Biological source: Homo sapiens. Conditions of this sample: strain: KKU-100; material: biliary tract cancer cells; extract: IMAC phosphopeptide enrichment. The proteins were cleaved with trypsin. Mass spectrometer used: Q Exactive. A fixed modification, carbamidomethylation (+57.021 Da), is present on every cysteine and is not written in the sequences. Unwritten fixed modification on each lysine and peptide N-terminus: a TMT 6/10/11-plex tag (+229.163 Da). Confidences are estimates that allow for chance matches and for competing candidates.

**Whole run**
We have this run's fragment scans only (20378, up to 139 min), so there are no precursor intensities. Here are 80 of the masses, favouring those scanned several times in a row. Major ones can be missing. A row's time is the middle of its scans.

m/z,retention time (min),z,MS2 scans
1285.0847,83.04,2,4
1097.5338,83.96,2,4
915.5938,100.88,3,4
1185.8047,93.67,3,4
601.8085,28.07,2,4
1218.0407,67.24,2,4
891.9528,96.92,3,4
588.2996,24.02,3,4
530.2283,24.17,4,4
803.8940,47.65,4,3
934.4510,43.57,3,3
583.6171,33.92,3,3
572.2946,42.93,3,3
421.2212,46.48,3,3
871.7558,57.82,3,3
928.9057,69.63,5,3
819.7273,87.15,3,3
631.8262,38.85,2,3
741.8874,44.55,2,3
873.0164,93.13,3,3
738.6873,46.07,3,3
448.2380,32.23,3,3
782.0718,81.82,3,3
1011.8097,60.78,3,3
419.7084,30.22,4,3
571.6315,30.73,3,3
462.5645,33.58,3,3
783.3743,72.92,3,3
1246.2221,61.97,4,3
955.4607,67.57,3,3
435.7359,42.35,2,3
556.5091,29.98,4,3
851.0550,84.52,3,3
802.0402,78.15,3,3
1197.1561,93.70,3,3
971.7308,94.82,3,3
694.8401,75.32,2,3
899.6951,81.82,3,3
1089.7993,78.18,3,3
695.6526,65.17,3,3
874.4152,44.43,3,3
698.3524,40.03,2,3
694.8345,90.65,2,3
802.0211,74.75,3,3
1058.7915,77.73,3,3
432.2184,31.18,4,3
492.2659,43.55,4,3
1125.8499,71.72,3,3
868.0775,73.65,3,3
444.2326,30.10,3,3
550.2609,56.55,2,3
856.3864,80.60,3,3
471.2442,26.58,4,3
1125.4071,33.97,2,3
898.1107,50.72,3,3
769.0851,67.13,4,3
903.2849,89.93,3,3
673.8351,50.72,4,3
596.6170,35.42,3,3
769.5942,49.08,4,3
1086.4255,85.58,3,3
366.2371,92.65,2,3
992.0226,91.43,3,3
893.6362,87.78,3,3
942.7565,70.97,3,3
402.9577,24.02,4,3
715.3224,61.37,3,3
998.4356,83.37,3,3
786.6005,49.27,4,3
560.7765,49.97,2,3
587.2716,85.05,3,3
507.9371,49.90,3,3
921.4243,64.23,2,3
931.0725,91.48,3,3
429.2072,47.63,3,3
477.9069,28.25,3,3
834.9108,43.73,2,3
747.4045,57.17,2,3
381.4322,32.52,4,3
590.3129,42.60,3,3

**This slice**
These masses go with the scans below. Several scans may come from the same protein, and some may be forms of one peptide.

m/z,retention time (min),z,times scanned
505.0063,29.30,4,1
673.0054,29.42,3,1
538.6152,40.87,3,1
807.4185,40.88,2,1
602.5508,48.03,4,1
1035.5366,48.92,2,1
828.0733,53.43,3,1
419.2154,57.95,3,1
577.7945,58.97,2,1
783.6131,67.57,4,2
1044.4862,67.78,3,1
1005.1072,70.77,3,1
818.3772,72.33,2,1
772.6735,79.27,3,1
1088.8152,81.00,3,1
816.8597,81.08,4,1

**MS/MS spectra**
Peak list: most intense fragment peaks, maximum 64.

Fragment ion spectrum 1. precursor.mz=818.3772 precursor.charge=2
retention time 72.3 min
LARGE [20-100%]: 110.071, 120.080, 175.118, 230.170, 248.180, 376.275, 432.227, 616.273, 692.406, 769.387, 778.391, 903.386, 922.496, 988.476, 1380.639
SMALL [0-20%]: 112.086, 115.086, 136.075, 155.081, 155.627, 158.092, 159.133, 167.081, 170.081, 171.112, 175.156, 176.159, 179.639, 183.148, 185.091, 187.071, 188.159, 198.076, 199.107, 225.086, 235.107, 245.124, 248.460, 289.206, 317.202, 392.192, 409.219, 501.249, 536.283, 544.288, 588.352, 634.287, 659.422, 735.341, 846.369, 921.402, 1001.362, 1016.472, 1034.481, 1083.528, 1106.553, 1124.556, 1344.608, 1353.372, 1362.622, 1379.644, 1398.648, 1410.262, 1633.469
Rank 1: SDS(ph)DTEGLLFSR, probability 95%
Identified fragments: cleaved tag 230.170, y8 922.496, y1 175.118, b2 432.227, y6 692.406, b4-H3PO4 616.273, imm F 120.080, b7-H3PO4 903.386, precursor-H3PO4^2+ 769.387, y1-NH3 158.092, b8-H3PO4 1016.472, y10-H3PO4 1106.553, imm R-NH3 112.086, internal FS 235.107, a1 289.206, b3-H3PO4 501.249, b6-H3PO4 846.369, y2-NH3 245.124, y3 409.219, y3-NH3 392.192, b1 317.202, internal GL 171.112, b7 1001.362, internal EG 187.071

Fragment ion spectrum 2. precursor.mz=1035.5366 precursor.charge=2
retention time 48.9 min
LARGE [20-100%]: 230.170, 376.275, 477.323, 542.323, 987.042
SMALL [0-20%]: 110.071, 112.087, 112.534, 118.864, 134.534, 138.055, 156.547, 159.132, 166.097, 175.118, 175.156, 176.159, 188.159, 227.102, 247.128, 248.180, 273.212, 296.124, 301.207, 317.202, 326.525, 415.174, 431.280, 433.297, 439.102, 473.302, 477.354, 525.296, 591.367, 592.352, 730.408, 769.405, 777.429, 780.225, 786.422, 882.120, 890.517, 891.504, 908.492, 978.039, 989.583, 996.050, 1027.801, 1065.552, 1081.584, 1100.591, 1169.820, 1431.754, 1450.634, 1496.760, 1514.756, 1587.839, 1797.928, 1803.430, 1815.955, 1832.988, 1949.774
Rank 1: SRSPES(ph)QVIGENTK, probability 70%; or SRS(ph)PESQVIGENTK, probability 25%
Identified fragments for the leading candidate: cleaved tag 230.170, y2 477.323, y1 376.275, b3-H2O 542.323, y5 777.429, b1 317.202, b2 473.302, y6 890.517, y7 989.583, b5-NH3 769.405, y3 591.367, imm R-NH3 112.087, b5 786.422

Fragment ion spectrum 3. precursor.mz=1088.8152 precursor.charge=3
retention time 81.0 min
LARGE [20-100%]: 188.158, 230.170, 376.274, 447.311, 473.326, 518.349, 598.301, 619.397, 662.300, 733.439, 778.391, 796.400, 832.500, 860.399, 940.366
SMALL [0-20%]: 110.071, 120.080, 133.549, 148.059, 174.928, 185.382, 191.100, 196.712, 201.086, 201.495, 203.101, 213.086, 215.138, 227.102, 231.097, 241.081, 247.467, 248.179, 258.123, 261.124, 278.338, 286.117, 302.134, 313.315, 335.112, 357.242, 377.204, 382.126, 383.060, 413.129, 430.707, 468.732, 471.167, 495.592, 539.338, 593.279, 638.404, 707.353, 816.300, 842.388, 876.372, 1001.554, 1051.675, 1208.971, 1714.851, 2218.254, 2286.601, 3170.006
Rank 1: M(ox)SES(ph)PTPCS(ph)GSSFEETEALVNTAAK, probability 25%; or M(ox)SES(ph)PTPCSGS(ph)SFEETEALVNTAAK, probability 20%; or M(ox)SES(ph)PTPCSGSS(ph)FEETEALVNTAAK, probability 20%; or M(ox)SES(ph)PTPCSGSSFEET(ph)EALVNTAAK, probability 20%
Identified fragments for the leading candidate: cleaved tag 230.170, y1 376.274, y2 447.311, y5 733.439, y6 832.500, y3 518.349, b4-H3PO4 662.300, b6-H2O 940.366, y4 619.397, b6-H3PO4 860.399, b3 593.279, b1 377.204, internal ET-H2O 213.086, internal TEA 302.134, internal EA 201.086, internal ET 231.097, imm F 120.080, internal ET-CO 203.101

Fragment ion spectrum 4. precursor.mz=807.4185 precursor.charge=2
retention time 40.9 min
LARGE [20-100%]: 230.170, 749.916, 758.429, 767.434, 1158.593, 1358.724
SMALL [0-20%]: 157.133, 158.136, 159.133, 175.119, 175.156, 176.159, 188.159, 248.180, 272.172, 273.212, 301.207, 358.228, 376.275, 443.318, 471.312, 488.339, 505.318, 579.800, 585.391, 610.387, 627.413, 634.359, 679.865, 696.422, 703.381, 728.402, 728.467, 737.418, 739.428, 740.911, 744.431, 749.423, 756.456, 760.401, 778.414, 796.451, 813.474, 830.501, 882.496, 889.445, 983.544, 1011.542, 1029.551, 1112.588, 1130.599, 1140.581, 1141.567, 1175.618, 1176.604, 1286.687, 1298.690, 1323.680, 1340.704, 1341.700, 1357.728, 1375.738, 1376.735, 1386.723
Rank 1: AGLREGS(ph)EEK, probability 99%
Identified fragments: precursor-H3PO4^2+ 758.429, cleaved tag 230.170, y1 376.275, b2 358.228, y2 505.318, b1 301.207, b3 471.312, y6-H3PO4 889.445, b9-H3PO4 1140.581, a1 273.212, b4 627.413, b7-H3PO4 882.496, y5-H3PO4 760.401, b8-H3PO4 1011.542, y3 634.359, b5-NH3 739.428, b4-NH3 610.387, a3 443.318, b5 756.456, b6-NH3 796.451, b6 813.474, y4-H3PO4 703.381

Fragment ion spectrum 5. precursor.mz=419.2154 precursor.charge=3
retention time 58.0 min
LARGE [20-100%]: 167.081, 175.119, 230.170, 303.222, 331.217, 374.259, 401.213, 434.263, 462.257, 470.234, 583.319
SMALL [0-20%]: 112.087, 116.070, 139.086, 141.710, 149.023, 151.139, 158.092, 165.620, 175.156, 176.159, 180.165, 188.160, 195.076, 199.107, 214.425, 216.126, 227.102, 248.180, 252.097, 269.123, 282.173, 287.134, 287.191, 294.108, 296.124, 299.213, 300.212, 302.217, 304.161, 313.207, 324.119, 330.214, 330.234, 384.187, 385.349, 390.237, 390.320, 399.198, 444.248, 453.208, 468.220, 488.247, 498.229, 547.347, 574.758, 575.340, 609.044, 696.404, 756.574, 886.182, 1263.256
Rank 1: TMIIS(ph)PER, probability 99%
Identified fragments: b2 462.257, b1 331.217, y5-H3PO4 583.319, y1 175.119, cleaved tag 230.170, y3 401.213, a2 434.263, y4-H3PO4 470.234, a1 303.222, b3 575.340, a3 547.347, y2 304.161, b2-H2O 444.248, y1-NH3 158.092, y3-NH3 384.187, internal PE-CO 199.107, y2-NH3 287.134, imm R-NH3 112.087, y6-H3PO4 696.404, internal PE 227.102

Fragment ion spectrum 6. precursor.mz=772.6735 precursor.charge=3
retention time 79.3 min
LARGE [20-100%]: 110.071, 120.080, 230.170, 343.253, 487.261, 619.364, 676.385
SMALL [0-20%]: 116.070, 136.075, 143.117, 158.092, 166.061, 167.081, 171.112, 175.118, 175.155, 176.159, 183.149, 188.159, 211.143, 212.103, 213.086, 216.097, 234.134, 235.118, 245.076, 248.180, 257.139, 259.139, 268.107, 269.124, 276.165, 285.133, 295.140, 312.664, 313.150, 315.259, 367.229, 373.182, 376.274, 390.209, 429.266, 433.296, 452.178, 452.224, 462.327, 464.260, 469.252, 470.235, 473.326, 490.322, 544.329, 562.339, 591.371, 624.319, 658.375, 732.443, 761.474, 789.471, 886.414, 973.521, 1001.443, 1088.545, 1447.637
Rank 1: LFEGLS(ph)DDEDDFHPNTR, probability 99%
Identified fragments: y4 487.261, imm H 110.071, cleaved tag 230.170, imm F 120.080, b3 619.364, b4 676.385, b1 343.253, b2 490.322, y1 175.118, y4-NH3 470.235, y5 624.319, a3 591.371, a1 315.259, internal PN 212.103, internal FH 285.133, b8-H3PO4 1088.545, y3-NH3 373.182, internal PNT 313.150, y2 276.165, internal GL-CO 143.117, y3 390.209, y7 886.414, y8 1001.443, b11-H3PO4 1447.637, b7-H3PO4 973.521, y1-NH3 158.092, internal HP 235.118, y5^2+ 312.664, a2 462.327, internal FH-CO 257.139, a5 761.474, internal NT 216.097, internal GL 171.112, b5 789.471, y2-NH3 259.139, internal DE 245.076, internal PNT-H2O 295.140, y4-H2O 469.252, b4-H2O 658.375

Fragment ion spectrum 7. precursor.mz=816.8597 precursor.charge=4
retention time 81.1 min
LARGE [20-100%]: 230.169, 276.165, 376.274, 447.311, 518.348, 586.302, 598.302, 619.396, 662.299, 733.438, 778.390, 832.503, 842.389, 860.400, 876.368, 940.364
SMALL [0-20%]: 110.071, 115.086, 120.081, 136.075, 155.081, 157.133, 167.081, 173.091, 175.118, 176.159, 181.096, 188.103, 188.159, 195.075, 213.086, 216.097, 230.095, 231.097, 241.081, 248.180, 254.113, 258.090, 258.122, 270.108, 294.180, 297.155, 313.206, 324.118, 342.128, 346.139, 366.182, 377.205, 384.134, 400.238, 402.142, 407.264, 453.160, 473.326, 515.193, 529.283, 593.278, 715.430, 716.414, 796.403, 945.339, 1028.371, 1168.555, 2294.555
Rank 1: M(ox)SES(ph)PTPCS(ph)GSSFEETEALVNTAAK, probability 25%; or M(ox)SES(ph)PTPCSGS(ph)SFEETEALVNTAAK, probability 25%; or M(ox)SES(ph)PTPCSGSS(ph)FEETEALVNTAAK, probability 20%; or M(ox)SES(ph)PTPCSGSSFEET(ph)EALVNTAAK, probability 10%
Identified fragments for the leading candidate: y2 447.311, y1 376.274, cleaved tag 230.169, y5 733.438, y3 518.348, b4-H3PO4 662.299, b6-H2O 940.364, y4 619.396, b6-H3PO4 860.400, y6 832.503, imm F 120.081, internal ET-H2O 213.086, internal NT 216.097, y5-NH3 716.414, internal ET 231.097, y5-H2O 715.430, internal PC 258.090, internal PC-CO 230.095, b2-CH4SO 400.238, b1 377.205, internal TA 173.091, internal TA-H2O 155.081, b3 593.278, b3-CH4SO 529.283, internal NT-CO 188.103

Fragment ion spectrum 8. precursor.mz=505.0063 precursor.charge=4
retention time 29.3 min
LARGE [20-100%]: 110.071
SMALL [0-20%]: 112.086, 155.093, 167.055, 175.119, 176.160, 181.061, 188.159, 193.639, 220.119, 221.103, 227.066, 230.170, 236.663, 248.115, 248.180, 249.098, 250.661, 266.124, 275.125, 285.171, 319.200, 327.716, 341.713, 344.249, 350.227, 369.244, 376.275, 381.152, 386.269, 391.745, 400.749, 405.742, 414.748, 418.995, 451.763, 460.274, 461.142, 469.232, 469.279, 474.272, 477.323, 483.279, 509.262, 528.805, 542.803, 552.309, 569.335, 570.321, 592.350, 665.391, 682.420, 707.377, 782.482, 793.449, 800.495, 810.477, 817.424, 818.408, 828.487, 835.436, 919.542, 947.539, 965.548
Rank 1: RNS(ph)LQHHQDDTK, probability 99%
Identified fragments: imm H 110.071, y2 477.323, cleaved tag 230.170, y1 376.275, y4 707.377, y3 592.350, b3-H3PO4^2+ 285.171, b5-H3PO4 810.477, b5-H3PO4^2+ 405.742, b6-H3PO4^2+ 474.272, y5-NH3 818.408, b1^2+ 193.639, b3-H3PO4 569.335, b6-H3PO4 947.539, y5 835.436, b4-H3PO4^2+ 341.713, internal QH 266.124, internal HH 275.125, b4-H3PO4 682.420, b7-H3PO4^2+ 542.803, imm R-NH3 112.086, b1 386.269, internal HQD 381.152, b2^2+ 250.661, y5-H2O 817.424

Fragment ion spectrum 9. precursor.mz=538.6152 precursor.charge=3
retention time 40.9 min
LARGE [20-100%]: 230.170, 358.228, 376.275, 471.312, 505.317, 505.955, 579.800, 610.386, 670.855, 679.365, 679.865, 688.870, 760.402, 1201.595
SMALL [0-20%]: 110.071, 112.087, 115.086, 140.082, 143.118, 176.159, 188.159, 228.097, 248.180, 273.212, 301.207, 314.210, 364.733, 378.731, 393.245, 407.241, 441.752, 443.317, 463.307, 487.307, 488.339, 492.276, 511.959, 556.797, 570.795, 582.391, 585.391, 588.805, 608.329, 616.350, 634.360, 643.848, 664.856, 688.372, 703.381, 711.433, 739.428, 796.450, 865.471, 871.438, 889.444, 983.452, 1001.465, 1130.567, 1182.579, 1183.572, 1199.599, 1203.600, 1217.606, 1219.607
The same neutral mass as scan 4, in a different charge state and at about the same time. Recurring here: that scan's b1, b2, b3, y1, y2 and y3.
Rank 1: AGLREGS(ph)EEK, probability 99%
Identified fragments: cleaved tag 230.170, precursor-H3PO4^3+ 505.955, y1 376.275, b2 358.228, y2 505.317, b3 471.312, b4-NH3 610.386, y5-H3PO4 760.402, a3 443.317, b4^2+ 314.210, b7-H3PO4^2+ 441.752, b1 301.207, y2-H2O 487.307, y6-H3PO4 889.444, y3 634.360, y4-H3PO4 703.381, imm R-NH3 112.087, y3-H2O 616.350, b5-NH3 739.428, a1 273.212, b6^2+ 407.241, y9-H3PO4^2+ 608.329, b9-H3PO4^2+ 570.795, b6-NH3 796.450, b5^2+ 378.731

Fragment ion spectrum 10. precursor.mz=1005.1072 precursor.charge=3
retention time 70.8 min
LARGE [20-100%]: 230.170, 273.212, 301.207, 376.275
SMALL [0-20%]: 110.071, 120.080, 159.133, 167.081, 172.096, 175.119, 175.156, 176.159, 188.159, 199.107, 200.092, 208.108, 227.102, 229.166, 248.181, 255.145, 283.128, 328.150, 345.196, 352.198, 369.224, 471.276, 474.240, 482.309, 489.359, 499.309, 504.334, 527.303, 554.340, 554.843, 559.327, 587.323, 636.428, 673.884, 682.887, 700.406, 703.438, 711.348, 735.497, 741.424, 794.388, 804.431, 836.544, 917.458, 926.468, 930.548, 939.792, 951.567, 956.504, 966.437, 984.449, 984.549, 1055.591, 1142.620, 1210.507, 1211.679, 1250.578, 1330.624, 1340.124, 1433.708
Rank 1: APES(ph)DT(ph)GDEDQDQERDTVFLK, probability 98%
Identified fragments: cleaved tag 230.170, b1 301.207, a1 273.212, y1 376.275, y3 636.428, y2 489.359, y11^2+ 804.431, y9^2+ 682.887, b5-H3PO4 711.348, y5 836.544, b3 527.303, y4 735.497, y13-H2O^2+ 917.458, y13^2+ 926.468, a3 499.309, imm F 120.080, y6 951.567, y9-H2O^2+ 673.884, y7^2+ isotope 554.843, y7^2+ 554.340

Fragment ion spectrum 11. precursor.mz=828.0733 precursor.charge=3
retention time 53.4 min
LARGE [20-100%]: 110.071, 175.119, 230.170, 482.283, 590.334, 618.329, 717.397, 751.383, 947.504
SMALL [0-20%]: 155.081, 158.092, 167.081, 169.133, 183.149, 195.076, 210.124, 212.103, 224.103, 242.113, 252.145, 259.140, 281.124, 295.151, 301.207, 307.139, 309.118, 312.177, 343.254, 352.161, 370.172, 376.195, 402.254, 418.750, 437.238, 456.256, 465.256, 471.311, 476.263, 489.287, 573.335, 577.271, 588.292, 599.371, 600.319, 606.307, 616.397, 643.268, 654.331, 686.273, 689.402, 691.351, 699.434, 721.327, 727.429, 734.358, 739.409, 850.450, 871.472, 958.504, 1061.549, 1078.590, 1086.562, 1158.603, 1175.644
Rank 1: ATSEVPGSQAS(ph)PNPVPGDGLHR, probability 99%
Identified fragments: b4 618.329, b5 717.397, y7 751.383, y4 482.283, imm H 110.071, y9 947.504, cleaved tag 230.170, y1 175.119, a4 590.334, a5 689.402, internal PN 212.103, b3 489.287, b1 301.207, internal PG 155.081, y7-NH3 734.358, b8 958.504, b2 402.254, b7 871.472, b4-H2O 600.319, y2-NH3 295.151, internal PGSQ 370.172, y6 654.331, b9 1086.562, internal PGS-H2O 224.103, y7^2+ 376.195, internal PGDGLH 577.271, y11 1158.603, internal PGS 242.113, y10 1061.549, y8 850.450, y1-NH3 158.092, y2 312.177, y4-NH3 465.256

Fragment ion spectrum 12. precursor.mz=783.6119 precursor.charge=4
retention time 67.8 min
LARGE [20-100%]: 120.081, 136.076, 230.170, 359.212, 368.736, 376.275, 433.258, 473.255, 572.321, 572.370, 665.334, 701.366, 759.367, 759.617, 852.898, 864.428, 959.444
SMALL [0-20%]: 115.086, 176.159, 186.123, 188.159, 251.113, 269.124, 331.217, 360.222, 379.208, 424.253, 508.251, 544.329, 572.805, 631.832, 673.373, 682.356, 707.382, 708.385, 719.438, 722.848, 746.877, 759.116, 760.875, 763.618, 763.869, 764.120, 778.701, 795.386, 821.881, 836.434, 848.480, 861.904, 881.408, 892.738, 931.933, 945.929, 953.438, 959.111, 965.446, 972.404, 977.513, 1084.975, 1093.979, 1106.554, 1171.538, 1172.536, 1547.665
Rank 1: ENVEYIEREES(ph)DGEYDEFGRK, probability 99%
Identified fragments: cleaved tag 230.170, y5^2+ 433.258, b4 701.366, imm Y 136.076, y9^2+ 665.334, b5 864.428, y3-NH3 572.370, precursor-H3PO4^4+ isotope 759.367, y1 376.275, y4^2+ 368.736, b2 473.255, imm F 120.081, b12-H3PO4^2+ 852.898, precursor-H3PO4^4+ 2nd isotope 759.617, b1 359.212, b3 572.321, b16-H3PO4^2+ 1084.975, a3 544.329, b14-H3PO4^2+ 945.929, y4-NH3 719.438, precursor-H3PO4^4+ 759.116, b6 977.513, a1 331.217, b7 1106.554, a4 673.373, a5 836.434, y5-H2O^2+ 424.253, b8^2+ 631.832, b10^2+ 760.875, b11-H3PO4^2+ 795.386, y4-NH3^2+ 360.222, y12-H3PO4^2+ 821.881, b13-H3PO4^2+ 881.408, y5-NH3 848.480, y10^2+ 722.848

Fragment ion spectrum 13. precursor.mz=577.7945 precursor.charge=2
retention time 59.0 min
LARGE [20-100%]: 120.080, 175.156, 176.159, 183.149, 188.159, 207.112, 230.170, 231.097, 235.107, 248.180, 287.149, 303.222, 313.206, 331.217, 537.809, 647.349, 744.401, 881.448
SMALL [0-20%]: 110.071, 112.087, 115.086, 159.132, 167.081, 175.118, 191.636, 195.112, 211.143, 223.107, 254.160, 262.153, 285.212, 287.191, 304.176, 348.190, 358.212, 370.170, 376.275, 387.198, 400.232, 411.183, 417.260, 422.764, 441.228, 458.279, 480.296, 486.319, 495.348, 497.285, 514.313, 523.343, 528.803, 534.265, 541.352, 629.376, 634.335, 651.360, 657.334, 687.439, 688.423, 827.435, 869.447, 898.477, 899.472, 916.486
Rank 1: T(ph)PIFRPD, probability 99%
Identified fragments: cleaved tag 230.170, y6 744.401, y2 231.097, imm F 120.080, y5 647.349, y4 534.265, imm R-NH3 112.087, b1 411.183, y3-NH3 370.170, precursor-H3PO4^2+ 528.803, internal PIFR 514.313, b3-H3PO4 523.343, internal IFR 417.260, y3 387.198, internal PIF 358.212

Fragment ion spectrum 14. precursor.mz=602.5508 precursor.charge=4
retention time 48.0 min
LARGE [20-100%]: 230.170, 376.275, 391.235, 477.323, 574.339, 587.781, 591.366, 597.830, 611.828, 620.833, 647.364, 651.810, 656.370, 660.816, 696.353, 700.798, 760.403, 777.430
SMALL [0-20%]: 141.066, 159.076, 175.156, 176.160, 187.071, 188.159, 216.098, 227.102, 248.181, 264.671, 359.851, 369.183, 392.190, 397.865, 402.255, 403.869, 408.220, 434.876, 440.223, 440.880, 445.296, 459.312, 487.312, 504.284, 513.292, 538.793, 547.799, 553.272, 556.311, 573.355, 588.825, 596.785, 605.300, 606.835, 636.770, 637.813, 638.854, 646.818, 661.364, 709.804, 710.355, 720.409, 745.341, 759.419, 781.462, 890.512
Rank 1: TRS(ph)RS(ph)PESQVIGENTK, probability 45%; or T(ph)RSRS(ph)PESQVIGENTK, probability 40%; or T(ph)RS(ph)RSPESQVIGENTK, probability 5%
Identified fragments for the leading candidate: y1 376.275, cleaved tag 230.170, y5 777.430, y2 477.323, y3 591.366, b9-H3PO4^2+ 660.816, y5-NH3 760.403, y3-NH3 574.339, b9-H2O^2+ 700.798, b5-H3PO4^2+ 440.223, y5-H2O 759.419, b8-H2O^2+ 636.770, b9^2+ 709.804, b7-H3PO4^2+ 553.272, y3-H2O 573.355, internal GE-CO 159.076, b8-H3PO4^2+ 596.785, b10-H3PO4^2+ 710.355, y4 720.409, internal GE 187.071, y2-H2O 459.312, internal PE 227.102, internal SQ 216.098, y6 890.512

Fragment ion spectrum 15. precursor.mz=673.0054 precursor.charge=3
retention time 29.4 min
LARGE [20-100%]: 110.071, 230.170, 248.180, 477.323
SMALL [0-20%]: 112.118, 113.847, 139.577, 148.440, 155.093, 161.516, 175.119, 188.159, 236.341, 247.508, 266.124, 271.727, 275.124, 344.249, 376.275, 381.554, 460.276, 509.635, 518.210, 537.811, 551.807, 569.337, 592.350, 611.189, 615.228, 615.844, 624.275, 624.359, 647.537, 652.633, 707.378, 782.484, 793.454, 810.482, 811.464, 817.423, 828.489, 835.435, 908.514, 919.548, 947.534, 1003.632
Same neutral mass as scan 8, in a different charge state and at about the same time. The peaks in common include that scan's y1, y2, y3, y4 and y5.
Rank 1: RNS(ph)LQHHQDDTK, probability 99%
Identified fragments: imm H 110.071, cleaved tag 230.170, y2 477.323, y3 592.350, y4 707.378, y1 376.275, y5 835.435, b3-H3PO4 569.337, b5-H3PO4 810.482, b6-H3PO4 947.534, internal QH 266.124, y5-H2O 817.423, internal HH 275.124, internal HHQD 518.210

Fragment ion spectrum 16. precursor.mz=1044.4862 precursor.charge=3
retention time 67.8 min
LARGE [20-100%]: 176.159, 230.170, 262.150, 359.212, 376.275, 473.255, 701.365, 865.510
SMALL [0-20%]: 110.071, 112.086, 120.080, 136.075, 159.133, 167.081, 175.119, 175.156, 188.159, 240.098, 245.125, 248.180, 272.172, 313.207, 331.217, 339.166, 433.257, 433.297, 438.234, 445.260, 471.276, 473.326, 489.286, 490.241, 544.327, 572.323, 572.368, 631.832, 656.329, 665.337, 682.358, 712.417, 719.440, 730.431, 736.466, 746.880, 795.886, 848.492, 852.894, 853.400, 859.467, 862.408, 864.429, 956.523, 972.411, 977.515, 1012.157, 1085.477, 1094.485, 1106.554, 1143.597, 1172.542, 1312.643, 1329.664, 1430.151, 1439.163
Same neutral mass as scan 12, at another charge and at about the same time. The peaks in common include that scan's b4, b5, b6, b7, b8^2+, y1, y5^2+ and y9^2+.
Rank 1: ENVEYIEREES(ph)DGEYDEFGRK, probability 90%
Identified fragments: cleaved tag 230.170, y1 376.275, b4 701.365, b1 359.212, y5 865.510, b2 473.255, b5 864.429, y9 1329.664, b12-H3PO4^2+ isotope 853.400, a1 331.217, b12-H3PO4^2+ 852.894, b3 572.323, a3 544.327, y5^2+ 433.257, y4 736.466, imm Y 136.075, b7 1106.554, b6 977.515, imm F 120.080, imm R-NH3 112.086, b8^2+ 631.832, y9^2+ 665.337, internal EFGR 490.241, y3-NH3 572.368, y9-H2O^2+ 656.329, a2 445.260, y9-NH3 1312.643, y4-NH3 719.440, y7 1143.597

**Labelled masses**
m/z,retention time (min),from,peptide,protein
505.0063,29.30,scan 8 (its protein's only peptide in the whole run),RNS(ph)LQHHQDDTK,CEP128 (rests on one peptide)
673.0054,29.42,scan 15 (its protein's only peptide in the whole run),RNS(ph)LQHHQDDTK,CEP128 (rests on one peptide)
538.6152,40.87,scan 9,AGLREGS(ph)EEK,EPB41L1
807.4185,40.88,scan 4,AGLREGS(ph)EEK,EPB41L1
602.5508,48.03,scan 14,TRS(ph)RS(ph)PESQVIGENTK (site uncertain),ZRANB2
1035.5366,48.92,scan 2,SRSPES(ph)QVIGENTK (site uncertain),ZRANB2
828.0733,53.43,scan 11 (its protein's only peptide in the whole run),ATSEVPGSQAS(ph)PNPVPGDGLHR,TOE1 (rests on one peptide)
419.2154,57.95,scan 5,TMIIS(ph)PER,SF3B1
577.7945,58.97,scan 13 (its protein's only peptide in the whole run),T(ph)PIFRPD,CHIC2 (rests on one peptide)
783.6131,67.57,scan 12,ENVEYIEREES(ph)DGEYDEFGRK,ZRANB2 (or a close relative)
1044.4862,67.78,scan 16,ENVEYIEREES(ph)DGEYDEFGRK,ZRANB2 (or a close relative)
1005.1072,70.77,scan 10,APES(ph)DT(ph)GDEDQDQERDTVFLK,EPB41L1
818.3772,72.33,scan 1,SDS(ph)DTEGLLFSR,EPB41L1
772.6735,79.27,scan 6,LFEGLS(ph)DDEDDFHPNTR,UBL7
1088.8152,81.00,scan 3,M(ox)SES(ph)PTPCS(ph)GSSFEETEALVNTAAK (site uncertain),TACC2
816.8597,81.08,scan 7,M(ox)SES(ph)PTPCS(ph)GSSFEETEALVNTAAK (only a guess),"TACC2, if the peptide is right"

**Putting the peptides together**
- Scans 1, 4, 9 and 10: 3 peptides of Band 4.1-like protein 1 (EPB41L1, Q9H4G0). These scans cover residues 558-567, 575-595 and 648-659 of its 881 residues.
- Scans 2, 12, 14 and 16: 3 peptides of Isoform 2 of Zinc finger Ran-binding domain-containing protein 2 (ZRANB2, O95218-2). These scans cover residues 110-130 and 303-318 of its 320 residues. 1 of the peptides could also come from a close relative.